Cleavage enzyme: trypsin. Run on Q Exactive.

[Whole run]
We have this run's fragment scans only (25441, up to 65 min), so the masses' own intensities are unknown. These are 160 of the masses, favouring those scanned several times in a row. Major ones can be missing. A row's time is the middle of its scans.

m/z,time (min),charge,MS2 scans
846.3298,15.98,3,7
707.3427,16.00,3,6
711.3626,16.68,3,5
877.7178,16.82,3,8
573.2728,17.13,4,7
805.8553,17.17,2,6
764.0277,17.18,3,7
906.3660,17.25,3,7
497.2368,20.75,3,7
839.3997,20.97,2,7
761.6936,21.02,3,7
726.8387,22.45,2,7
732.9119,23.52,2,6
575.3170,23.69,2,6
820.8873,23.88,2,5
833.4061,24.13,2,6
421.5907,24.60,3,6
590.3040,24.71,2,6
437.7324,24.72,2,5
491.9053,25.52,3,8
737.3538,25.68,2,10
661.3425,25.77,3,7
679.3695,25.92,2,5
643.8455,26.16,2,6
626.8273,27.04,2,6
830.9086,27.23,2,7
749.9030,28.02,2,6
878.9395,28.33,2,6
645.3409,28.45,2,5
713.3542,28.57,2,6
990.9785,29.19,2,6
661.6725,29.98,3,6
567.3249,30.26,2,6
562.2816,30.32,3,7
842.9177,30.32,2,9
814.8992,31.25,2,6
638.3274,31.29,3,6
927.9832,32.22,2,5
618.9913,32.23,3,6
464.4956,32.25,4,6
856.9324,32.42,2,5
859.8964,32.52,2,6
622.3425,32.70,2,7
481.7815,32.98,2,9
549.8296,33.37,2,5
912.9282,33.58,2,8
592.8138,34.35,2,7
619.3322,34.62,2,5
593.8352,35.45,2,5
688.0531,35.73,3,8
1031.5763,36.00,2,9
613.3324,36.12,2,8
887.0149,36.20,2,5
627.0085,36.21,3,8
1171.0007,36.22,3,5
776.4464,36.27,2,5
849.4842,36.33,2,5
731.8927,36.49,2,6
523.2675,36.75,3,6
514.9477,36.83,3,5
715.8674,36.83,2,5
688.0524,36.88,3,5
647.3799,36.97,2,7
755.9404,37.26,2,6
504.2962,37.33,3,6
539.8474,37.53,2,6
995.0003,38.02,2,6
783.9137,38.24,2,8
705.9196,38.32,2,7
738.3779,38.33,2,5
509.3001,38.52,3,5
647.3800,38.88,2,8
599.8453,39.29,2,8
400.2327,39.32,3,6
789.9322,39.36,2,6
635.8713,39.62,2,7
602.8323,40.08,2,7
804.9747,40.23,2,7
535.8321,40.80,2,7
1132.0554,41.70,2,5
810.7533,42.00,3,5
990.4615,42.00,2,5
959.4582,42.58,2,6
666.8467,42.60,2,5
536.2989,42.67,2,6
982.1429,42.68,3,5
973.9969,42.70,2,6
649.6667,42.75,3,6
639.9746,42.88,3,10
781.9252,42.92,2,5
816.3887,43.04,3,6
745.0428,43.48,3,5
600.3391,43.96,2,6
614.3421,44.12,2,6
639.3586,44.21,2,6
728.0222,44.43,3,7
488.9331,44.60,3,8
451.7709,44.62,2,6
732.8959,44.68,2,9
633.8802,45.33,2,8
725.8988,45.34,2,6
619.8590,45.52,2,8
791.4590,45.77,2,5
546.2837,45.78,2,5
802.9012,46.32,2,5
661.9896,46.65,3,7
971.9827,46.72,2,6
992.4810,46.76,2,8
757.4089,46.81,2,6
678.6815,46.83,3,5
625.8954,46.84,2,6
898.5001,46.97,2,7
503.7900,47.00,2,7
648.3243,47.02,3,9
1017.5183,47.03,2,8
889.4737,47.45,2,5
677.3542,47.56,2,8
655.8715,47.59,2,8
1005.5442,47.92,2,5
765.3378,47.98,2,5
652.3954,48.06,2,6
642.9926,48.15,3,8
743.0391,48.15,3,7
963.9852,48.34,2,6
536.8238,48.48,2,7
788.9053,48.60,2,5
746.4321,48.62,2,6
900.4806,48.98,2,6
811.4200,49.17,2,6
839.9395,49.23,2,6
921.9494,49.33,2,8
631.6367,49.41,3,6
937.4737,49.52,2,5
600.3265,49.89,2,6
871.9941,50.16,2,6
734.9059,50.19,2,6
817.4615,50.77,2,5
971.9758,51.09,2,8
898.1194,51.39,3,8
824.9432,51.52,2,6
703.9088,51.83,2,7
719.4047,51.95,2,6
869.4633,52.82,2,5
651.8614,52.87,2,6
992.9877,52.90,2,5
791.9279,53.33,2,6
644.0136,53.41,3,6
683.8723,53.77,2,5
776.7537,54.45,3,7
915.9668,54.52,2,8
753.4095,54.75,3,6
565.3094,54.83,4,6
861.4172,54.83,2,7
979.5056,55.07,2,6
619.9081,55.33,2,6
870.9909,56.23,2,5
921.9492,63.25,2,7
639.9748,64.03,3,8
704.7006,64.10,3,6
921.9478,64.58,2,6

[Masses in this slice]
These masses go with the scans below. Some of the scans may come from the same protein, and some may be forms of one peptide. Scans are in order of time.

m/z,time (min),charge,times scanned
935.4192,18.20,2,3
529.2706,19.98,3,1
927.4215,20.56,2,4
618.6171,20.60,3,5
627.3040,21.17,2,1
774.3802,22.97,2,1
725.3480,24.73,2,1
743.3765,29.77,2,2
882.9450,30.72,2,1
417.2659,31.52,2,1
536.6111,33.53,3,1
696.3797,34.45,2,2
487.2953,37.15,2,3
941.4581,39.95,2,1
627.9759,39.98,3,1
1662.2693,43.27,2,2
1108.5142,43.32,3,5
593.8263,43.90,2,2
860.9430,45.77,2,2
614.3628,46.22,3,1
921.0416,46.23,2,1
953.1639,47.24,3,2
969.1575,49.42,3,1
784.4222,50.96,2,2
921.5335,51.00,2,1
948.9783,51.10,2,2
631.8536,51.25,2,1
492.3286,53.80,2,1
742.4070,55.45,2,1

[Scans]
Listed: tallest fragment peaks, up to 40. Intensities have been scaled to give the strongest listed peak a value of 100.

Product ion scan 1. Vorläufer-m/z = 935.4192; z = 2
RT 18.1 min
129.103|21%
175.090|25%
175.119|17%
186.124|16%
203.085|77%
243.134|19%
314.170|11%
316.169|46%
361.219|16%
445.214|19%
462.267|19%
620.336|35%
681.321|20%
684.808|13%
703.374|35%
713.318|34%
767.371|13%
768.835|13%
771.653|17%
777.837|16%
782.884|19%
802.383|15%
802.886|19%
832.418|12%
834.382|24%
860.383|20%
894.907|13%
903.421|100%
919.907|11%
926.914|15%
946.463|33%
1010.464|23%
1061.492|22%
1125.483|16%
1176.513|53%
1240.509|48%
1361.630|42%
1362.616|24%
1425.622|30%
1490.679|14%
Sequences that fit:
#1 MALEGKDDNEM[+15.9949]GTTSVR | almost certain, 99%
Fragment annotation:
m/z 175.090: a2
m/z 175.119: y1
m/z 186.124: internal GK
m/z 203.085: b2
m/z 243.134: internal LE
m/z 314.170: internal ALE
m/z 316.169: b3
m/z 361.219: y3
m/z 445.214: b4
m/z 462.267: y4
m/z 620.336: y6
m/z 681.321: y13-CH4SO 2+
m/z 684.808: y12 2+
m/z 703.374: y7-CH4SO
m/z 713.318: y13 2+
m/z 767.371: y7
m/z 768.835: y14-H2O 2+
m/z 777.837: y14 2+
m/z 802.383: y15-CH4SO 2+
m/z 802.886: y15-CH4SO 2+ isotope
m/z 832.418: y8-CH4SO
m/z 834.382: y15 2+
m/z 860.383: b8
m/z 903.421: precursor-CH4SO 2+
m/z 926.914: precursor-NH3 2+
m/z 946.463: y9-CH4SO
m/z 1010.464: y9
m/z 1061.492: y10-CH4SO
m/z 1125.483: y10
m/z 1176.513: y11-CH4SO
m/z 1240.509: y11
m/z 1361.630: y13-CH4SO
m/z 1425.622: y13
m/z 1490.679: y14-CH4SO

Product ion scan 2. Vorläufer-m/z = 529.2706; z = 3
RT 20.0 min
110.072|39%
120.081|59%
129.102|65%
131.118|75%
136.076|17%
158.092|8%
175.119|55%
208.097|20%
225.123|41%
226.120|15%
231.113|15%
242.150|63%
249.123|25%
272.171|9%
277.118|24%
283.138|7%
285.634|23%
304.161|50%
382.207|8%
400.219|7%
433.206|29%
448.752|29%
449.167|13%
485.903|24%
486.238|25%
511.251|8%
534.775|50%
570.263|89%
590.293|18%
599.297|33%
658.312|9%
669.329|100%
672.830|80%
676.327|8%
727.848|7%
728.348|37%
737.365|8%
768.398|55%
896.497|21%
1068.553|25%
Sequences that fit:
#1 LQFDGDKVIHEER | almost certain, 98%
Fragment annotation:
m/z 110.072: imm. H
m/z 120.081: imm. F
m/z 158.092: y1-NH3
m/z 175.119: y1
m/z 225.123: b2-NH3
m/z 242.150: b2
m/z 277.118: y4-NH3 2+
m/z 285.634: y4 2+
m/z 304.161: y2
m/z 400.219: internal GDKV
m/z 433.206: y3
m/z 486.238: b4-H2O
m/z 570.263: y4
m/z 590.293: y10-H2O 2+
m/z 599.297: y10 2+
m/z 672.830: y11 2+
m/z 727.848: y12-H2O 2+
m/z 728.348: y12-NH3 2+

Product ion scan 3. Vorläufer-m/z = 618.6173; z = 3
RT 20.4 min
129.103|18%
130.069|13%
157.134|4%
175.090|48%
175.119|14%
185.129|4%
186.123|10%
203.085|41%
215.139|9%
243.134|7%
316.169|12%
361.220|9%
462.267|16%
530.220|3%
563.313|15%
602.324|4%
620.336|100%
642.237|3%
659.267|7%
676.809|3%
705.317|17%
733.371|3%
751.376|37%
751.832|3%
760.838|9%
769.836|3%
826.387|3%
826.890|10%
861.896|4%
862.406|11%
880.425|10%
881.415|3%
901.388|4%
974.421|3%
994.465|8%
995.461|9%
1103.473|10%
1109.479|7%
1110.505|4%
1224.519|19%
Against scan 1, the neutral mass is about 15.99 Da lighter. Recurring here: that scan's b2, b3, y1, y3, y4 and y6. Moved by the same mass, divided by the ion's charge: scan 1's y7 to 751.376, y9 to 994.465, y10 to 1109.479, y11 to 1224.519, y12 2+ to 676.809.
Sequences that fit:
#1 MALEGKDDNEMGTTSVR | almost certain, 99%
Fragment annotation:
m/z 157.134: internal AL-CO
m/z 175.090: a2
m/z 175.119: y1
m/z 185.129: internal AL
m/z 186.123: internal GK
m/z 203.085: b2
m/z 215.139: internal LE-CO
m/z 243.134: internal LE
m/z 316.169: b3
m/z 361.220: y3
m/z 462.267: y4
m/z 563.313: y5
m/z 602.324: y6-H2O
m/z 620.336: y6
m/z 676.809: y12 2+
m/z 705.317: y13 2+
m/z 733.371: y7-H2O
m/z 751.376: y7
m/z 760.838: y14-H2O 2+
m/z 769.836: y14 2+
m/z 826.387: y15 2+
m/z 861.896: y16 2+
m/z 862.406: y8-H2O
m/z 880.425: y8
m/z 974.421: b9
m/z 994.465: y9
m/z 995.461: y9 isotope
m/z 1103.473: b10
m/z 1109.479: y10
m/z 1224.519: y11

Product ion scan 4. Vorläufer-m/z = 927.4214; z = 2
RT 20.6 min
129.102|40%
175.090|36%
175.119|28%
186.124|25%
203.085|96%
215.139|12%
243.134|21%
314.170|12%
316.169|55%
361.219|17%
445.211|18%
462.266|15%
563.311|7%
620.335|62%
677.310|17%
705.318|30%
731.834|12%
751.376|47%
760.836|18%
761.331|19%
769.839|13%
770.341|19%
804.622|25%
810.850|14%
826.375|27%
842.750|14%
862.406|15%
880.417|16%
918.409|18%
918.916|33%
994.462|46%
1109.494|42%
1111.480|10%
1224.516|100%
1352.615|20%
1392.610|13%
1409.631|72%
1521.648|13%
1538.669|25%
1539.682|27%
Same neutral mass as scan 3, at another charge and at about the same time. Recurring here: that scan's y7, y8, y9, y10, y11, y13 2+, y14 2+ and y15 2+.
Sequences that fit:
#1 MALEGKDDNEMGTTSVR | almost certain, 99%
Fragment annotation:
m/z 175.090: a2
m/z 175.119: y1
m/z 186.124: internal GK
m/z 203.085: b2
m/z 215.139: internal LE-CO
m/z 243.134: internal LE
m/z 314.170: internal ALE
m/z 316.169: b3
m/z 361.219: y3
m/z 445.211: b4
m/z 462.266: y4
m/z 563.311: y5
m/z 620.335: y6
m/z 705.318: y13 2+
m/z 751.376: y7
m/z 760.836: y14-H2O 2+
m/z 761.331: y14-NH3 2+
m/z 769.839: y14 2+
m/z 770.341: y14 2+ isotope
m/z 826.375: y15 2+
m/z 862.406: y8-H2O
m/z 880.417: y8
m/z 918.409: precursor-H2O 2+
m/z 918.916: precursor-NH3 2+
m/z 994.462: y9
m/z 1109.494: y10
m/z 1224.516: y11
m/z 1352.615: y12
m/z 1392.610: y13-NH3
m/z 1409.631: y13
m/z 1521.648: y14-NH3
m/z 1538.669: y14
m/z 1539.682: y14 isotope

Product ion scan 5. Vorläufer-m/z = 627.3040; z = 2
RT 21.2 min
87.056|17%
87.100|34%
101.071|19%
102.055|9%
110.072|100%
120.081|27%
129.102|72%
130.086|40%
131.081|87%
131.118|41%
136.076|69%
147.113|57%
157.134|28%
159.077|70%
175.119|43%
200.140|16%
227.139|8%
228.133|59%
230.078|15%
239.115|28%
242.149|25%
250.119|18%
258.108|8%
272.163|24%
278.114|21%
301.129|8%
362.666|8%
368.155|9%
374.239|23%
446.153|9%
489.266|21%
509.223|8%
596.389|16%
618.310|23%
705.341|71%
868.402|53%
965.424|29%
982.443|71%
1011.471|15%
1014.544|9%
Sequences that fit:
#1 SAINYSEDNLK | almost certain, 99%
Fragment annotation:
m/z 87.056: imm. N
m/z 102.055: imm. E
m/z 129.102: y1-H2O
m/z 130.086: y1-NH3
m/z 131.081: a2
m/z 136.076: imm. Y
m/z 147.113: y1
m/z 159.077: b2
m/z 200.140: internal IN-CO
m/z 228.133: internal IN
m/z 230.078: internal DN
m/z 250.119: internal NY-CO
m/z 272.163: b3
m/z 278.114: internal NY
m/z 374.239: y3
m/z 446.153: internal SEDN
m/z 489.266: y4
m/z 618.310: y5
m/z 705.341: y6
m/z 868.402: y7
m/z 965.424: y8-NH3
m/z 982.443: y8

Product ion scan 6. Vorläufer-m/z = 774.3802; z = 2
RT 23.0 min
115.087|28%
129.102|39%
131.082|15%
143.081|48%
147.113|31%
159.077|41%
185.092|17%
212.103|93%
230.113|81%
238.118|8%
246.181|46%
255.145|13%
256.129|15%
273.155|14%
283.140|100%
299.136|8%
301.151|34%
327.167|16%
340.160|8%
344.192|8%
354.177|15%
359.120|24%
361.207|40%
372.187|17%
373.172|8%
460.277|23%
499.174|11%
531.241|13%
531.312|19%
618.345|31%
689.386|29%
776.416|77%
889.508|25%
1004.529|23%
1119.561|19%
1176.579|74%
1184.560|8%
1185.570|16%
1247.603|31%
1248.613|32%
Sequences that fit:
#1 AASAAGDDLSASAVDVK | almost certain, 99%
Fragment annotation:
m/z 115.087: a2
m/z 129.102: y1-H2O
m/z 131.082: internal AS-CO
m/z 143.081: b2
m/z 147.113: y1
m/z 159.077: internal AS
m/z 212.103: b3-H2O
m/z 230.113: b3
m/z 246.181: y2
m/z 273.155: a4
m/z 283.140: b4-H2O
m/z 301.151: b4
m/z 344.192: a5
m/z 354.177: b5-H2O
m/z 359.120: internal AGDD
m/z 361.207: y3
m/z 372.187: b5
m/z 373.172: internal SAVD
m/z 460.277: y4
m/z 531.312: y5
m/z 618.345: y6
m/z 689.386: y7
m/z 776.416: y8
m/z 889.508: y9
m/z 1004.529: y10
m/z 1119.561: y11
m/z 1176.579: y12
m/z 1247.603: y13
m/z 1248.613: y13 isotope

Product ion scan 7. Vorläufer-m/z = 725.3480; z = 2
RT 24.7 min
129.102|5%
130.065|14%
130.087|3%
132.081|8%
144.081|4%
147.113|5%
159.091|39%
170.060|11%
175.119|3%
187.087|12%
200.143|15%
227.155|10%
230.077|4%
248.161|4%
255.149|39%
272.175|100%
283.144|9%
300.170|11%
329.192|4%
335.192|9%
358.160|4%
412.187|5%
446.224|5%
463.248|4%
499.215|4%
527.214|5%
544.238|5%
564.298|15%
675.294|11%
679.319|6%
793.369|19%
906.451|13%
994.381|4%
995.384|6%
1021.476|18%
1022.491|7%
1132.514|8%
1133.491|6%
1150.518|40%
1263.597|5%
Sequences that fit:
#1 WIEDNGFERQR | almost certain, 99%
Fragment annotation:
m/z 159.091: imm. W
m/z 175.119: y1
m/z 230.077: internal DN
m/z 272.175: a2
m/z 300.170: b2
m/z 358.160: internal IED
m/z 544.238: b4
m/z 906.451: y7
m/z 1021.476: y8
m/z 1132.514: y9-H2O
m/z 1133.491: y9-NH3
m/z 1150.518: y9
m/z 1263.597: y10

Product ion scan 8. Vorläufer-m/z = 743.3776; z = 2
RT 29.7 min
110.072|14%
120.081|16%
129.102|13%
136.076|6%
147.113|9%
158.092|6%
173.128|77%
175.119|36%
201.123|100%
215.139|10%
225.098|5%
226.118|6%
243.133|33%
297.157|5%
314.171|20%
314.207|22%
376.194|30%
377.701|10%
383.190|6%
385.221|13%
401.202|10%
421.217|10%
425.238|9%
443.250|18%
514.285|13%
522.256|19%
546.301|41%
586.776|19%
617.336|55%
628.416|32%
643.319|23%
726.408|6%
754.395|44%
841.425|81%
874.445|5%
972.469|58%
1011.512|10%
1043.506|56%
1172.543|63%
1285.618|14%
Sequences that fit:
#1 SLIEAMSHAGISNR | almost certain, 99%
Fragment annotation:
m/z 110.072: imm. H
m/z 158.092: y1-NH3
m/z 173.128: a2
m/z 175.119: y1
m/z 201.123: b2
m/z 215.139: internal IE-CO
m/z 225.098: internal SH
m/z 243.133: internal IE
m/z 314.171: internal IEA
m/z 314.207: b3
m/z 376.194: y3
m/z 377.701: y7 2+
m/z 421.217: y8 2+
m/z 425.238: b4-H2O
m/z 443.250: b4
m/z 514.285: b5
m/z 522.256: y10 2+
m/z 546.301: y5
m/z 586.776: y11 2+
m/z 617.336: y6
m/z 643.319: y12 2+
m/z 754.395: y7
m/z 841.425: y8
m/z 972.469: y9
m/z 1043.506: y10
m/z 1172.543: y11

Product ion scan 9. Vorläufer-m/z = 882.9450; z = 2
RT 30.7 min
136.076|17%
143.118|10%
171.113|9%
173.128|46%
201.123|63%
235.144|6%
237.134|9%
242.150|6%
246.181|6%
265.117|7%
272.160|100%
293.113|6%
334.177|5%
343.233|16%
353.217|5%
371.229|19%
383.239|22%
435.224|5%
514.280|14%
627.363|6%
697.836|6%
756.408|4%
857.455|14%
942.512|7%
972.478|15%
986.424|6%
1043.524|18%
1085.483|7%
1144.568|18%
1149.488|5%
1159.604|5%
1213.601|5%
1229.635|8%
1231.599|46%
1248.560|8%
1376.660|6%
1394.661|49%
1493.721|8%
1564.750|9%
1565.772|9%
Sequences that fit:
#1 TVAVYSTADTELMHVK | almost certain, 99%
Fragment annotation:
m/z 136.076: imm. Y
m/z 143.118: internal VA-CO
m/z 171.113: internal VA
m/z 173.128: a2
m/z 201.123: b2
m/z 237.134: internal HV
m/z 246.181: y2
m/z 272.160: b3
m/z 334.177: internal AVY
m/z 343.233: a4
m/z 353.217: b4-H2O
m/z 371.229: b4
m/z 383.239: y3
m/z 514.280: y4
m/z 627.363: y5
m/z 697.836: y12 2+
m/z 756.408: y6
m/z 857.455: y7
m/z 972.478: y8
m/z 1043.524: y9
m/z 1144.568: y10
m/z 1231.599: y11
m/z 1376.660: y12-H2O
m/z 1394.661: y12
m/z 1493.721: y13

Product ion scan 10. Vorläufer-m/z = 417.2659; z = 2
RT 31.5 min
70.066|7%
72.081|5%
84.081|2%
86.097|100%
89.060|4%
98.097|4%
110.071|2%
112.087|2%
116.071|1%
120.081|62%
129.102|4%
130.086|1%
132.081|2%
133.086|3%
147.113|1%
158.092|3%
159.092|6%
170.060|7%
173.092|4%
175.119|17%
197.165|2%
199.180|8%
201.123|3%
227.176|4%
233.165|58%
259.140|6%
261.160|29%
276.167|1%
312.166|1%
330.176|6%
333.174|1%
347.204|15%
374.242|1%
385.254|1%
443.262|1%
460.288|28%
Sequences that fit:
#1 LFIIATR | highly likely, 95%
Fragment annotation:
m/z 86.097: imm. L/I
m/z 112.087: imm. R-NH3
m/z 120.081: imm. F
m/z 158.092: y1-NH3
m/z 173.092: internal AT
m/z 175.119: y1
m/z 199.180: internal II-CO
m/z 227.176: internal II
m/z 233.165: a2
m/z 259.140: y2-NH3
m/z 261.160: b2
m/z 276.167: y2
m/z 330.176: y3-NH3
m/z 347.204: y3
m/z 374.242: b3
m/z 443.262: y4-NH3
m/z 460.288: y4

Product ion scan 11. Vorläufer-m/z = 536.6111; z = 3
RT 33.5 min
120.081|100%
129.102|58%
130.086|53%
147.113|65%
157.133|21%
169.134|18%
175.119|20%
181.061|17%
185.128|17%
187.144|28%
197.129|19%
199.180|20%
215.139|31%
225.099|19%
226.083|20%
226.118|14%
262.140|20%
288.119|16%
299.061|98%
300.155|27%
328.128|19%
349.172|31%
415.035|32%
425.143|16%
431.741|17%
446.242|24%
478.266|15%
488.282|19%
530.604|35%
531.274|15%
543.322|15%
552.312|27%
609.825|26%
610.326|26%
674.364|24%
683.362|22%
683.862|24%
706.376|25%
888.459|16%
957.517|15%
Sequences that fit:
#1 QNFDQIRPFLSDK | almost certain, 99%
Fragment annotation:
m/z 120.081: imm. F
m/z 129.102: y1-H2O
m/z 130.086: y1-NH3
m/z 147.113: y1
m/z 225.099: b2-H2O
m/z 226.083: b2-NH3
m/z 262.140: y2
m/z 349.172: y3
m/z 431.741: y7 2+
m/z 488.282: y8 2+
m/z 530.604: precursor-H2O 3+
m/z 552.312: y9 2+
m/z 609.825: y10 2+
m/z 610.326: y10 2+ isotope
m/z 674.364: y11-H2O 2+
m/z 683.362: y11 2+
m/z 683.862: y11 2+ isotope
m/z 706.376: y6

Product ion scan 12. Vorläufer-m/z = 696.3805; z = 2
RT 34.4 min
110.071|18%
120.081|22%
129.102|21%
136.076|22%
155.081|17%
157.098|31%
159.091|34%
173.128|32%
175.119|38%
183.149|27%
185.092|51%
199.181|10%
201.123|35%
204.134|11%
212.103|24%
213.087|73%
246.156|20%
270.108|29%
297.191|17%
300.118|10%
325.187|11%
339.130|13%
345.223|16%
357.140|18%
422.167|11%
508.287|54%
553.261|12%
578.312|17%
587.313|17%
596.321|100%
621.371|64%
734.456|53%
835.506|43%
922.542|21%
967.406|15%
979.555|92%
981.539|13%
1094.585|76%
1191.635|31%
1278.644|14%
Sequences that fit:
#1 ISPDGSTLLYVAR | almost certain, 99%
Fragment annotation:
m/z 136.076: imm. Y
m/z 157.098: internal SP-CO
m/z 173.128: a2
m/z 175.119: y1
m/z 185.092: internal SP
m/z 201.123: b2
m/z 213.087: internal PD
m/z 246.156: y2
m/z 270.108: internal PDG
m/z 300.118: internal SPD
m/z 345.223: y3
m/z 357.140: internal SPDG
m/z 508.287: y4
m/z 587.313: y11-H2O 2+
m/z 596.321: y11 2+
m/z 621.371: y5
m/z 734.456: y6
m/z 835.506: y7
m/z 922.542: y8
m/z 979.555: y9
m/z 1094.585: y10
m/z 1191.635: y11

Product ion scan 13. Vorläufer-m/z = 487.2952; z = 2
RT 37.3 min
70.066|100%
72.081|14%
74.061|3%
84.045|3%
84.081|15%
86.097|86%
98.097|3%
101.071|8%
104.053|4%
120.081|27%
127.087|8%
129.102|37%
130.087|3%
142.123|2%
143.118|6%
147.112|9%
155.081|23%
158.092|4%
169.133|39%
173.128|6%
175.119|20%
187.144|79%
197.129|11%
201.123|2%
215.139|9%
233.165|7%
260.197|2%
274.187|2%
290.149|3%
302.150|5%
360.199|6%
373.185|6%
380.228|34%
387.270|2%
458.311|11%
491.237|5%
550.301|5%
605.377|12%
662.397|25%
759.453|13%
Sequences that fit:
#1 TIPGFALVR | almost certain, 99%
Fragment annotation:
m/z 70.066: imm. P
m/z 72.081: imm. V
m/z 74.061: a1
m/z 86.097: imm. L/I
m/z 120.081: imm. F
m/z 127.087: internal PG-CO
m/z 155.081: internal PG
m/z 158.092: y1-NH3
m/z 175.119: y1
m/z 187.144: a2
m/z 197.129: b2-H2O
m/z 215.139: b2
m/z 274.187: y2
m/z 302.150: internal PGF
m/z 373.185: internal PGFA
m/z 380.228: y7 2+
m/z 387.270: y3
m/z 458.311: y4
m/z 605.377: y5
m/z 662.397: y6
m/z 759.453: y7

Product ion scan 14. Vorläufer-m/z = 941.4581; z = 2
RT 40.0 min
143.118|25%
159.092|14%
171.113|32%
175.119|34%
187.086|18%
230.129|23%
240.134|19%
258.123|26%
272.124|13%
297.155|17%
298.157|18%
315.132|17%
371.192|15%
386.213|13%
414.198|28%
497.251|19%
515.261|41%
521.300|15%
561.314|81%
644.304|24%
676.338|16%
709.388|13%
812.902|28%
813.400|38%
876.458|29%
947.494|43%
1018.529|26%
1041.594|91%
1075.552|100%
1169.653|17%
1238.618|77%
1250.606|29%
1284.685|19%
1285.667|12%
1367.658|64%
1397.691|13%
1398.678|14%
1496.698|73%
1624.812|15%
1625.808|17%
Sequences that fit:
#1 AWKEQ[+0.9840]YGAATVDSWLR | almost certain, 99%
Fragment annotation:
m/z 159.092: imm. W
m/z 175.119: y1
m/z 230.129: a2
m/z 258.123: b2
m/z 497.251: b4-H2O
m/z 515.261: b4
m/z 561.314: y4
m/z 644.304: b5
m/z 676.338: y5
m/z 812.902: y14 2+
m/z 813.400: y14 2+ isotope
m/z 876.458: y7
m/z 947.494: y8
m/z 1018.529: y9
m/z 1075.552: y10
m/z 1238.618: y11
m/z 1367.658: y12
m/z 1496.698: y13

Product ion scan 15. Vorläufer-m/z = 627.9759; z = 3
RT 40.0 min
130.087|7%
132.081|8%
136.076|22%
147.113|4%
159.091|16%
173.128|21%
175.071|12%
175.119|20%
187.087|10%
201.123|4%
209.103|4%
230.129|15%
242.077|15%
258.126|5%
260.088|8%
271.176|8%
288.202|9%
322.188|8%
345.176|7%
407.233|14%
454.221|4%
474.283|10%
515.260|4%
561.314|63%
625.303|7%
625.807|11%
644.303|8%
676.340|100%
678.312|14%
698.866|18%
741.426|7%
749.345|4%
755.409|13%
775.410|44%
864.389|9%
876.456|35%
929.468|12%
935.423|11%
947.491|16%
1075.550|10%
The same neutral mass as scan 14, in a different charge state and at about the same time. Recurring here: that scan's b4, b5, y1, y4, y5, y7, y8 and y10.
Sequences that fit:
#1 AWKEQ[+0.9840]YGAATVDSWLR | almost certain, 98%
Fragment annotation:
m/z 136.076: imm. Y
m/z 159.091: imm. W
m/z 173.128: internal TV-CO
m/z 175.119: y1
m/z 201.123: internal TV
m/z 230.129: a2
m/z 258.126: b2
m/z 271.176: y2-NH3
m/z 288.202: y2
m/z 474.283: y3
m/z 515.260: b4
m/z 561.314: y4
m/z 644.303: b5
m/z 676.340: y5
m/z 775.410: y6
m/z 864.389: b7
m/z 876.456: y7
m/z 935.423: b8
m/z 947.491: y8
m/z 1075.550: y10

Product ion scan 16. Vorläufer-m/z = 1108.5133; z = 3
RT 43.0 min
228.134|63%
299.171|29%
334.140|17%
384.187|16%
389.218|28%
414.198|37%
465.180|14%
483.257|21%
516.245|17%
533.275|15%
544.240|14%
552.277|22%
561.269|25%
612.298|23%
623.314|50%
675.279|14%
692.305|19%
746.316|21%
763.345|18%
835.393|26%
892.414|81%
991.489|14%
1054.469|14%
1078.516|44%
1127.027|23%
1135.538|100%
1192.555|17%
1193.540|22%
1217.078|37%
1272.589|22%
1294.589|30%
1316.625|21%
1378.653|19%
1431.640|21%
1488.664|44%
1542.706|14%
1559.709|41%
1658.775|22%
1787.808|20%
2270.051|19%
Sequences that fit:
#1 NLADFMAQYPATNVEVAGHTDSVGPDAYNQK | almost certain, 99%
Fragment annotation:
m/z 228.134: b2
m/z 299.171: b3
m/z 334.140: internal ADF
m/z 384.187: internal PATN
m/z 389.218: y3
m/z 414.198: b4
m/z 465.180: internal ADFM
m/z 483.257: internal PATNV
m/z 533.275: a5
m/z 544.240: b5-NH3
m/z 552.277: y4
m/z 561.269: b5
m/z 612.298: internal PATNVE
m/z 623.314: y5
m/z 675.279: b6-NH3
m/z 692.305: b6
m/z 746.316: b7-NH3
m/z 763.345: b7
m/z 835.393: y7
m/z 892.414: y8
m/z 991.489: y9
m/z 1054.469: b9
m/z 1078.516: y10
m/z 1127.027: y22-NH3 2+
m/z 1135.538: y22 2+
m/z 1193.540: y11
m/z 1217.078: y23 2+
m/z 1272.589: y24-NH3 2+
m/z 1294.589: y12
m/z 1316.625: y25 2+
m/z 1431.640: y13
m/z 1488.664: y14
m/z 1559.709: y15
m/z 1658.775: y16
m/z 1787.808: y17
m/z 2270.051: y22

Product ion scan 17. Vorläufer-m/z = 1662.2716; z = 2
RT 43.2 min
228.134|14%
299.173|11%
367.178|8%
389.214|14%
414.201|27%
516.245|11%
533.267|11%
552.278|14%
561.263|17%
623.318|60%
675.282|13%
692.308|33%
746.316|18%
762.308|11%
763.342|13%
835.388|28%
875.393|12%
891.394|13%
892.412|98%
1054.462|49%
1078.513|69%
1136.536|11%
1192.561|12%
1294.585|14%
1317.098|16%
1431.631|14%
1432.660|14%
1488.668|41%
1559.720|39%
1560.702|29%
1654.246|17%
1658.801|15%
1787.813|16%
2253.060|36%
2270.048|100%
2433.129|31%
The same neutral mass as scan 16, in a different charge state and at about the same time. Recurring here: scan 16's y10, y12, y13, y14, y15, y16, y17 and y22.
Sequences that fit:
#1 NLADFMAQYPATNVEVAGHTDSVGPDAYNQK | almost certain, 99%
Fragment annotation:
m/z 228.134: b2
m/z 299.173: b3
m/z 389.214: y3
m/z 414.201: b4
m/z 533.267: a5
m/z 552.278: y4
m/z 561.263: b5
m/z 623.318: y5
m/z 675.282: b6-NH3
m/z 692.308: b6
m/z 746.316: b7-NH3
m/z 763.342: b7
m/z 835.388: y7
m/z 875.393: y8-NH3
m/z 891.394: b8
m/z 892.412: y8
m/z 1054.462: b9
m/z 1078.513: y10
m/z 1294.585: y12
m/z 1431.631: y13
m/z 1488.668: y14
m/z 1559.720: y15
m/z 1658.801: y16
m/z 1787.813: y17
m/z 2253.060: y22-NH3
m/z 2270.048: y22
m/z 2433.129: y23

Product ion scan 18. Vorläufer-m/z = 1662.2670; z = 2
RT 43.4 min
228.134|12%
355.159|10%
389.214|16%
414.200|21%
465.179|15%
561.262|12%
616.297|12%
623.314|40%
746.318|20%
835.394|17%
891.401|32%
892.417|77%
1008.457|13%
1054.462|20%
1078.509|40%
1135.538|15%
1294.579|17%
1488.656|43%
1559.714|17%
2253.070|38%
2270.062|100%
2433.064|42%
The same neutral mass as scan 16, in a different charge state and at about the same time. Recurring here: that scan's y7, y8, y10, y12, y14, y15, y22 and y22 2+.
Sequences that fit:
#1 NLADFMAQYPATNVEVAGHTDSVGPDAYNQK | highly likely, 90%
Fragment annotation:
m/z 228.134: b2
m/z 389.214: y3
m/z 414.200: b4
m/z 465.179: internal ADFM
m/z 561.262: b5
m/z 623.314: y5
m/z 746.318: b7-NH3
m/z 835.394: y7
m/z 891.401: b8
m/z 892.417: y8
m/z 1054.462: b9
m/z 1078.509: y10
m/z 1135.538: y22 2+
m/z 1294.579: y12
m/z 1488.656: y14
m/z 1559.714: y15
m/z 2253.070: y22-NH3
m/z 2270.062: y22

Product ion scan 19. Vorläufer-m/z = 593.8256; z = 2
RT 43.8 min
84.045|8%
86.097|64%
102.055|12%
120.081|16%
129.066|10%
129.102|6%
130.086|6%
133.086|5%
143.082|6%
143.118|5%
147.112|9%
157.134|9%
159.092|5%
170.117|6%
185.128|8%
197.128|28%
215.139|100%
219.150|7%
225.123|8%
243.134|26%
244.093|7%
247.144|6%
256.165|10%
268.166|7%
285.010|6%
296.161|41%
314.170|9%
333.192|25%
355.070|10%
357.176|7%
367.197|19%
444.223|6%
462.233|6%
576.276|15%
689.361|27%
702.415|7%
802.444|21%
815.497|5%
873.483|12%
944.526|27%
Sequences that fit:
#1 EIAALLNEWK | almost certain, 99%
Fragment annotation:
m/z 84.045: imm. E-H2O
m/z 86.097: imm. L/I
m/z 102.055: a1
m/z 129.102: y1-H2O
m/z 130.086: y1-NH3
m/z 143.082: internal AA
m/z 147.112: y1
m/z 157.134: internal IA-CO
m/z 159.092: imm. W
m/z 185.128: internal IA
m/z 215.139: a2
m/z 225.123: b2-H2O
m/z 243.134: b2
m/z 244.093: internal NE
m/z 256.165: internal IAA
m/z 296.161: b3-H2O
m/z 314.170: b3
m/z 333.192: y2
m/z 357.176: internal LNE
m/z 367.197: b4-H2O
m/z 444.223: y3-H2O
m/z 462.233: y3
m/z 576.276: y4
m/z 689.361: y5
m/z 802.444: y6
m/z 873.483: y7
m/z 944.526: y8

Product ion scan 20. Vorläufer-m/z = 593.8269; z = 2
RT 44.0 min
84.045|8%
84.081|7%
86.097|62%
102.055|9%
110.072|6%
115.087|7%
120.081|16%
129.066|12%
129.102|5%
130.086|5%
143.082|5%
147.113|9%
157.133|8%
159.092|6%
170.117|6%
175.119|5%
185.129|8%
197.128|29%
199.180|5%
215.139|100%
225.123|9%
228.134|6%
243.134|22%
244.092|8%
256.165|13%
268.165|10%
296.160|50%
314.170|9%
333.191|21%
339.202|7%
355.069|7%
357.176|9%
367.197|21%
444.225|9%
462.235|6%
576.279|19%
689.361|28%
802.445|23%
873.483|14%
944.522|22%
Same precursor as scan 19 and at about the same time. Recurring here: scan 19's y1, y2, y3, y4, y5, y6, y7 and y8.
Sequences that fit:
#1 EIAALLNEWK | almost certain, 99%
Fragment annotation:
m/z 84.045: imm. E-H2O
m/z 84.081: imm. K-NH3
m/z 86.097: imm. L/I
m/z 102.055: a1
m/z 115.087: internal AA-CO
m/z 129.102: y1-H2O
m/z 130.086: y1-NH3
m/z 143.082: internal AA
m/z 147.113: y1
m/z 157.133: internal IA-CO
m/z 159.092: imm. W
m/z 185.129: internal IA
m/z 215.139: a2
m/z 225.123: b2-H2O
m/z 228.134: internal LN
m/z 243.134: b2
m/z 244.092: internal NE
m/z 256.165: internal IAA
m/z 296.160: b3-H2O
m/z 314.170: b3
m/z 333.191: y2
m/z 357.176: internal LNE
m/z 367.197: b4-H2O
m/z 444.225: y3-H2O
m/z 462.235: y3
m/z 576.279: y4
m/z 689.361: y5
m/z 802.445: y6
m/z 873.483: y7
m/z 944.522: y8

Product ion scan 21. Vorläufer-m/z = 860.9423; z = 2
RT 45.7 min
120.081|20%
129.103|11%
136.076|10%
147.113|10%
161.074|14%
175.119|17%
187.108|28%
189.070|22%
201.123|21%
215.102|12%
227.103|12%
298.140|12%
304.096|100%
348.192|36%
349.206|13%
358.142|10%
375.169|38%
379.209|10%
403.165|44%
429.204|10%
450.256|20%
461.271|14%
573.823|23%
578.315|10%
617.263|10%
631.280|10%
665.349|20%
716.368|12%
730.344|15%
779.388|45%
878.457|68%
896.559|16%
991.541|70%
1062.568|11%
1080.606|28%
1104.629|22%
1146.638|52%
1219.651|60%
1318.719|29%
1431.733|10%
Sequences that fit: none found

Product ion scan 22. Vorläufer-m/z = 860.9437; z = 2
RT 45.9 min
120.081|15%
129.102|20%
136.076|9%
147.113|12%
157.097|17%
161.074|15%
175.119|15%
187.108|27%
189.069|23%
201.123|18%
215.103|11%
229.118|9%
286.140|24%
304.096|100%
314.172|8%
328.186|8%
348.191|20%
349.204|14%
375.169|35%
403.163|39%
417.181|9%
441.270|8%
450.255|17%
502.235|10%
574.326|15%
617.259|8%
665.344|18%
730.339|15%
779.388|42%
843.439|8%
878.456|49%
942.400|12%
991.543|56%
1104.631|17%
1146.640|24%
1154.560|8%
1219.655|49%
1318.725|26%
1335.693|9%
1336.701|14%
Sequences that fit: no peptide assigned

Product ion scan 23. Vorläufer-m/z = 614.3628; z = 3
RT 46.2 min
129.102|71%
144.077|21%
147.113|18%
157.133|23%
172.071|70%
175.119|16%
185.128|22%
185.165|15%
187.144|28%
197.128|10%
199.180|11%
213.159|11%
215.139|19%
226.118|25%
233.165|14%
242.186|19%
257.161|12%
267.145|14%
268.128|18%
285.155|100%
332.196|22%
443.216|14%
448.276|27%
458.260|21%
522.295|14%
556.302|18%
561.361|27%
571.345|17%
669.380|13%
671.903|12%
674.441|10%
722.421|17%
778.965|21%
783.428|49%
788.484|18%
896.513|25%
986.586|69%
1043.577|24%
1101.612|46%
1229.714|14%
Sequences that fit:
#1 NGLITLKDPTNILSTIK | almost certain, 99%
Fragment annotation:
m/z 129.102: y1-H2O
m/z 144.077: a2
m/z 147.113: y1
m/z 172.071: b2
m/z 187.144: internal IT-CO
m/z 197.128: internal IT-H2O
m/z 215.139: internal IT
m/z 242.186: y2-H2O
m/z 257.161: a3
m/z 267.145: b3-H2O
m/z 268.128: b3-NH3
m/z 285.155: b3
m/z 448.276: y4
m/z 458.260: internal TLKD
m/z 561.361: y5
m/z 671.903: y12 2+
m/z 674.441: y6
m/z 722.421: y13 2+
m/z 778.965: y14 2+
m/z 788.484: y7
m/z 986.586: y9
m/z 1101.612: y10
m/z 1229.714: y11

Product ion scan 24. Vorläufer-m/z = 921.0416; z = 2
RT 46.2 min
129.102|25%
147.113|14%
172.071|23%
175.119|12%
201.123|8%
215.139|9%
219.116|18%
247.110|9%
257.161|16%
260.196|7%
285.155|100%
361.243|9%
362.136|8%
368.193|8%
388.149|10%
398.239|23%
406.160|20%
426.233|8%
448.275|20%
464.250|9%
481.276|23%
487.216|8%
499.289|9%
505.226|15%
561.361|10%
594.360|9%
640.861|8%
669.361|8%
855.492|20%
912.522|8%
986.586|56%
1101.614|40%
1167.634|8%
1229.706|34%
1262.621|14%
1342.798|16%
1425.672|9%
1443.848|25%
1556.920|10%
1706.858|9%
The same neutral mass as scan 23, at another charge and at about the same time. The peaks in common include that scan's b2, b3, y1, y4, y5, y9, y10 and y11.
Sequences that fit:
#1 NGLITLKDPTNILSTIK | almost certain, 99%
Fragment annotation:
m/z 129.102: y1-H2O
m/z 147.113: y1
m/z 172.071: b2
m/z 201.123: internal LS
m/z 215.139: internal IT
m/z 257.161: a3
m/z 260.196: y2
m/z 285.155: b3
m/z 361.243: y3
m/z 398.239: b4
m/z 426.233: internal PTNI
m/z 448.275: y4
m/z 481.276: b5-H2O
m/z 499.289: b5
m/z 561.361: y5
m/z 594.360: b6-H2O
m/z 640.861: b12 2+
m/z 855.492: b8
m/z 912.522: precursor-NH3 2+
m/z 986.586: y9
m/z 1101.614: y10
m/z 1167.634: b11
m/z 1229.706: y11
m/z 1342.798: y12
m/z 1443.848: y13
m/z 1556.920: y14

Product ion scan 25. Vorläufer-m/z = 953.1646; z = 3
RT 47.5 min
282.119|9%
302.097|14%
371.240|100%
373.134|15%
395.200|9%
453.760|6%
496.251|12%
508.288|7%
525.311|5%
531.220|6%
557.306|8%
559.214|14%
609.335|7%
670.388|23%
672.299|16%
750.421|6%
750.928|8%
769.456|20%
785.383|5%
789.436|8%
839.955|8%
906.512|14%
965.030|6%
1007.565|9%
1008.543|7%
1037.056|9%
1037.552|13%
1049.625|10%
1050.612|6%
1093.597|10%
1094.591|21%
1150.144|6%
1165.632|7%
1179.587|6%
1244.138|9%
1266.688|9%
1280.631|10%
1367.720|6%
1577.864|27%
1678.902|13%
Sequences that fit:
#1 DGEAWLLGSHITPLTTASTHVIADPVR | almost certain, 99%
Fragment annotation:
m/z 282.119: internal GSH
m/z 302.097: b3
m/z 371.240: y3
m/z 373.134: b4
m/z 395.200: internal LGSH
m/z 453.760: y8 2+
m/z 531.220: a5
m/z 557.306: y5
m/z 559.214: b5
m/z 670.388: y6
m/z 672.299: b6
m/z 769.456: y7
m/z 785.383: b7
m/z 789.436: y15 2+
m/z 839.955: y16 2+
m/z 906.512: y8
m/z 965.030: y18 2+
m/z 1007.565: y9
m/z 1008.543: y19 2+
m/z 1037.056: y20 2+
m/z 1037.552: y20 2+ isotope
m/z 1093.597: y21 2+
m/z 1094.591: y10
m/z 1150.144: y22 2+
m/z 1165.632: y11
m/z 1179.587: b11
m/z 1244.138: b24 2+
m/z 1266.688: y12
m/z 1280.631: b12
m/z 1367.720: y13
m/z 1577.864: y15
m/z 1678.902: y16

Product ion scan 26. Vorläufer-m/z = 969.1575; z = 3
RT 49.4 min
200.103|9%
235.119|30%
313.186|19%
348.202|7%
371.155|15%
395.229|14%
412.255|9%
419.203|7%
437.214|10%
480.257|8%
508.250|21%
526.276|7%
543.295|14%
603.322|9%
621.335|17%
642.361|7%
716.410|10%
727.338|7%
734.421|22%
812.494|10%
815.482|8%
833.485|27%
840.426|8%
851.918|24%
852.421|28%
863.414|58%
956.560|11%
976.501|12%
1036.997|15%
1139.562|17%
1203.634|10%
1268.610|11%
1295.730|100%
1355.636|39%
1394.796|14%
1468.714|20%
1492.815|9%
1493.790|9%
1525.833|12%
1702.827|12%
Sequences that fit:
#1 EGIHALLVPSADPHLSEYLPGYWQGR | highly likely, 90%
Fragment annotation:
m/z 235.119: internal PH
m/z 348.202: internal PHL
m/z 371.155: internal PSAD
m/z 419.203: b4-H2O
m/z 437.214: b4
m/z 480.257: a5
m/z 508.250: b5
m/z 603.322: b6-H2O
m/z 621.335: b6
m/z 716.410: b7-H2O
m/z 727.338: internal PHLSEY
m/z 734.421: b7
m/z 815.482: b8-H2O
m/z 833.485: b8
m/z 851.918: y14 2+
m/z 852.421: y14 2+ isotope
m/z 863.414: y7
m/z 976.501: y8
m/z 1036.997: y18 2+
m/z 1139.562: y9
m/z 1203.634: b12
m/z 1268.610: y10
m/z 1355.636: y11
m/z 1468.714: y12
m/z 1702.827: y14
Probable second peptide in the scan: QALVMVPEIGLTPQTIAR, 2+, precursor 969.05. Ions: b2 200.103, b3 313.186, b4 412.255, b5 543.295, b6 642.361, y12 1295.730, y13 1394.796, y14 1525.833

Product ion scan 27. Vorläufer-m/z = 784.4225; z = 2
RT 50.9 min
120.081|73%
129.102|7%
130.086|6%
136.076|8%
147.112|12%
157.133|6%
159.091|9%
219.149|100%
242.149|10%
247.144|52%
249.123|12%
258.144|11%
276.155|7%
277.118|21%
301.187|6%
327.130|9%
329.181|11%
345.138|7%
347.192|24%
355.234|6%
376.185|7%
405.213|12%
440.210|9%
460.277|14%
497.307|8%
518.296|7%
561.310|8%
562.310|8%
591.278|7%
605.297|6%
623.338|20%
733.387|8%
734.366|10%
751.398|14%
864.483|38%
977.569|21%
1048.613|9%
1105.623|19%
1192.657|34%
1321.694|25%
Sequences that fit:
#1 VFESGAILQYLAEK | almost certain, 99%
Fragment annotation:
m/z 120.081: imm. F
m/z 129.102: y1-H2O
m/z 130.086: y1-NH3
m/z 136.076: imm. Y
m/z 147.112: y1
m/z 219.149: a2
m/z 242.149: internal LQ
m/z 247.144: b2
m/z 249.123: internal FE-CO
m/z 258.144: y2-H2O
m/z 276.155: y2
m/z 277.118: internal FE
m/z 329.181: y3-H2O
m/z 345.138: internal ESGA
m/z 347.192: y3
m/z 355.234: internal ILQ
m/z 376.185: b3
m/z 405.213: internal LQY
m/z 460.277: y4
m/z 518.296: internal ILQY
m/z 591.278: b6
m/z 623.338: y5
m/z 733.387: y6-H2O
m/z 734.366: y6-NH3
m/z 751.398: y6
m/z 864.483: y7
m/z 977.569: y8
m/z 1048.613: y9
m/z 1105.623: y10
m/z 1192.657: y11
m/z 1321.694: y12

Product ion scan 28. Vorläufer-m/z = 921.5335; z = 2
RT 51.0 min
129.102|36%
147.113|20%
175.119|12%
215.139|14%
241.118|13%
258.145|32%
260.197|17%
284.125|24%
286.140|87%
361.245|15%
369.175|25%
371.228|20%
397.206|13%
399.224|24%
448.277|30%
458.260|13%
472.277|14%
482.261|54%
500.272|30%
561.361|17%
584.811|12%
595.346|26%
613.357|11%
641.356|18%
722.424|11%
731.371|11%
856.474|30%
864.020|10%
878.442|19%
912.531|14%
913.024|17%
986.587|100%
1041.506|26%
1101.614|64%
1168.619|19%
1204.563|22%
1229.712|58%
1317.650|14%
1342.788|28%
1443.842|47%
Against scan 24, this peptide measures about 0.98 Da heavier. Recurring here: that scan's y3, y4, y5, y9, y10, y11, y12 and y13. Shifted by that mass: scan 24's b3 to 286.140, b4 to 399.224, b5 to 500.272, b8 to 856.474, b11 to 1168.619.
Sequences that fit:
#1 N[+0.9840]GLITLKDPTNILSTIK | almost certain, 99%
Fragment annotation:
m/z 129.102: y1-H2O
m/z 147.113: y1
m/z 215.139: internal IT
m/z 258.145: a3
m/z 260.197: y2
m/z 286.140: b3
m/z 361.245: y3
m/z 371.228: a4
m/z 399.224: b4
m/z 448.277: y4
m/z 458.260: internal TLKD
m/z 472.277: a5
m/z 482.261: b5-H2O
m/z 500.272: b5
m/z 561.361: y5
m/z 584.811: b11 2+
m/z 595.346: b6-H2O
m/z 613.357: b6
m/z 641.356: b12 2+
m/z 722.424: y13 2+
m/z 856.474: b8
m/z 864.020: y16 2+
m/z 912.531: precursor-H2O 2+
m/z 913.024: precursor-NH3 2+
m/z 986.587: y9
m/z 1101.614: y10
m/z 1168.619: b11
m/z 1229.712: y11
m/z 1342.788: y12
m/z 1443.842: y13

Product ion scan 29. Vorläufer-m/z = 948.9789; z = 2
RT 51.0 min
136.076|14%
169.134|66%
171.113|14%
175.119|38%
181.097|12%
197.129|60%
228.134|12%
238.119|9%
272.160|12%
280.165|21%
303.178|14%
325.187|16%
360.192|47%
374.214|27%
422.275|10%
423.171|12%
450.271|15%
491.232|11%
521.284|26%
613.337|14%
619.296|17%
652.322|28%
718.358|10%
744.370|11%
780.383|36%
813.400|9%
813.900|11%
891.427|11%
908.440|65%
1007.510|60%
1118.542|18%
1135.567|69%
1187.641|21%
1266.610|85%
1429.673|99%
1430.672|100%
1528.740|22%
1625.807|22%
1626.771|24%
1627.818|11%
Sequences that fit:
#1 LGTPVYMQVQQMFAQR | almost certain, 99%
Fragment annotation:
m/z 136.076: imm. Y
m/z 169.134: internal PV-CO
m/z 171.113: b2
m/z 175.119: y1
m/z 197.129: internal PV
m/z 228.134: internal QV
m/z 272.160: b3
m/z 303.178: y2
m/z 360.192: internal PVY
m/z 374.214: y3
m/z 423.171: internal YMQ
m/z 450.271: b5-H2O
m/z 491.232: internal PVYM
m/z 521.284: y4
m/z 613.337: b6-H2O
m/z 652.322: y5
m/z 718.358: internal PVYMQV
m/z 744.370: b7-H2O
m/z 780.383: y6
m/z 813.400: y13 2+
m/z 813.900: y13 2+ isotope
m/z 908.440: y7
m/z 1007.510: y8
m/z 1118.542: y9-NH3
m/z 1135.567: y9
m/z 1266.610: y10
m/z 1429.673: y11
m/z 1430.672: y11 isotope
m/z 1528.740: y12
m/z 1625.807: y13

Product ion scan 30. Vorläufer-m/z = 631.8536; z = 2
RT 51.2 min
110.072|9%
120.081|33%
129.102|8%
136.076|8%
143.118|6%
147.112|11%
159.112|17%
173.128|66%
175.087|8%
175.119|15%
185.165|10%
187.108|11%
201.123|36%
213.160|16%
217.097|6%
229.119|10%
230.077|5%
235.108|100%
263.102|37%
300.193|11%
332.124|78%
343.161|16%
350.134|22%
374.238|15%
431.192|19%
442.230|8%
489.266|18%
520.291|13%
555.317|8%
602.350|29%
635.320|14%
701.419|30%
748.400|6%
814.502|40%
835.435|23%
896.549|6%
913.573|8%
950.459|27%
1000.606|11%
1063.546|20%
Sequences that fit:
#1 DFSVLVLDNIK | almost certain, 99%
Fragment annotation:
m/z 120.081: imm. F
m/z 129.102: y1-H2O
m/z 147.112: y1
m/z 159.112: internal SV-CO
m/z 185.165: internal VL-CO
m/z 187.108: internal SV
m/z 201.123: internal LD-CO
m/z 213.160: internal VL
m/z 229.119: internal LD
m/z 230.077: internal DN
m/z 235.108: a2
m/z 263.102: b2
m/z 300.193: internal SVL
m/z 332.124: b3-H2O
m/z 343.161: internal LDN
m/z 350.134: b3
m/z 374.238: y3
m/z 431.192: b4-H2O
m/z 442.230: internal VLDN
m/z 489.266: y4
m/z 602.350: y5
m/z 701.419: y6
m/z 814.502: y7
m/z 896.549: y8-NH3
m/z 913.573: y8
m/z 1000.606: y9

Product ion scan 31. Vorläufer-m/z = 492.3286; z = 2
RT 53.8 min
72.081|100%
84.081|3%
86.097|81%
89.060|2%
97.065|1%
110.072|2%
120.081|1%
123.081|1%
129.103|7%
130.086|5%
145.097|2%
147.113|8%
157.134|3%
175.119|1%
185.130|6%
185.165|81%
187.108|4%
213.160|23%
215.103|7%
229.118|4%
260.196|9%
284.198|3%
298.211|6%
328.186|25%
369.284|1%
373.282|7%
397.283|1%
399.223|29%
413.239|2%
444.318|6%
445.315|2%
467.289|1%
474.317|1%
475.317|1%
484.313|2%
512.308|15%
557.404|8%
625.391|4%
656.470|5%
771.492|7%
Sequences that fit:
#1 VLDVLALIK | almost certain, 99%
Fragment annotation:
m/z 72.081: imm. V
m/z 84.081: imm. K-NH3
m/z 86.097: imm. L/I
m/z 129.103: y1-H2O
m/z 130.086: y1-NH3
m/z 147.113: y1
m/z 157.134: internal LA-CO
m/z 185.130: internal LA
m/z 185.165: a2
m/z 187.108: internal DV-CO
m/z 213.160: b2
m/z 215.103: internal DV
m/z 229.118: internal LD
m/z 260.196: y2
m/z 284.198: internal VLA
m/z 298.211: internal LAL
m/z 328.186: b3
m/z 373.282: y3
m/z 397.283: internal VLAL
m/z 399.223: internal DVLA
m/z 444.318: y4
m/z 557.404: y5
m/z 656.470: y6
m/z 771.492: y7

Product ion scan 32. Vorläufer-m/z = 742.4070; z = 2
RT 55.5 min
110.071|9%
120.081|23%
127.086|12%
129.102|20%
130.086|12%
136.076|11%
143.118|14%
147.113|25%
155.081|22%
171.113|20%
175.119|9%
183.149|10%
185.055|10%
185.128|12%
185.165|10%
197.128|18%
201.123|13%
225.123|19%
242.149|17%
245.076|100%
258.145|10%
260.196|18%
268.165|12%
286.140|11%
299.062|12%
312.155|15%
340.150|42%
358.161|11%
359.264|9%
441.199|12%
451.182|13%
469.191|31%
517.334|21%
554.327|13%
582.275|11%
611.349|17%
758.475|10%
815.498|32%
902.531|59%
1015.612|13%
Sequences that fit:
#1 [-17.0265]-QLDELSGGAISAVLK | almost certain, 99%
Fragment annotation:
m/z 129.102: y1-H2O
m/z 130.086: y1-NH3
m/z 143.118: internal AV-CO
m/z 147.113: y1
m/z 171.113: internal AV
m/z 185.128: internal AI
m/z 197.128: a2
m/z 201.123: internal LS
m/z 225.123: b2
m/z 242.149: internal GAI
m/z 245.076: internal DE
m/z 258.145: internal LSG
m/z 260.196: y2
m/z 312.155: a3
m/z 340.150: b3
m/z 358.161: internal LDE
m/z 359.264: y3
m/z 441.199: a4
m/z 451.182: b4-H2O
m/z 469.191: b4
m/z 517.334: y5
m/z 582.275: b5
m/z 758.475: y8
m/z 815.498: y9
m/z 902.531: y10
m/z 1015.612: y11

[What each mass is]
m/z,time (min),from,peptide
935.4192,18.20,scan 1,MALEGKDDNEM[+15.9949]GTTSVR
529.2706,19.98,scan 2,LQFDGDKVIHEER
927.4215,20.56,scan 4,MALEGKDDNEMGTTSVR
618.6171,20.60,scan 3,MALEGKDDNEMGTTSVR
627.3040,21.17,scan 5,SAINYSEDNLK
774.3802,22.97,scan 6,AASAAGDDLSASAVDVK
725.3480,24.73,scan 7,WIEDNGFERQR
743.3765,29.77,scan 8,SLIEAMSHAGISNR
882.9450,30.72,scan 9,TVAVYSTADTELMHVK
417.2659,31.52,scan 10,LFIIATR
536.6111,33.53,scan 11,QNFDQIRPFLSDK
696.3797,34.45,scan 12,ISPDGSTLLYVAR
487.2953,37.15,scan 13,TIPGFALVR
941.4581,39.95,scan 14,AWKEQ[+0.9840]YGAATVDSWLR
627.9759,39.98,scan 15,AWKEQ[+0.9840]YGAATVDSWLR
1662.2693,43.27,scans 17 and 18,NLADFMAQYPATNVEVAGHTDSVGPDAYNQK
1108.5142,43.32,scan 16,NLADFMAQYPATNVEVAGHTDSVGPDAYNQK
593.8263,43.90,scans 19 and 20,EIAALLNEWK
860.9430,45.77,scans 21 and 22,unknown
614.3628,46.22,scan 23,NGLITLKDPTNILSTIK
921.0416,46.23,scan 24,NGLITLKDPTNILSTIK
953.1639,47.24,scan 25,DGEAWLLGSHITPLTTASTHVIADPVR
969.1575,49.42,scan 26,EGIHALLVPSADPHLSEYLPGYWQGR
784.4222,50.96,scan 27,VFESGAILQYLAEK
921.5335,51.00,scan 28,N[+0.9840]GLITLKDPTNILSTIK
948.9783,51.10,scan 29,LGTPVYMQVQQMFAQR
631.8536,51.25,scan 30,DFSVLVLDNIK
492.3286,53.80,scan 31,VLDVLALIK
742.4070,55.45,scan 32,[-17.0265]-QLDELSGGAISAVLK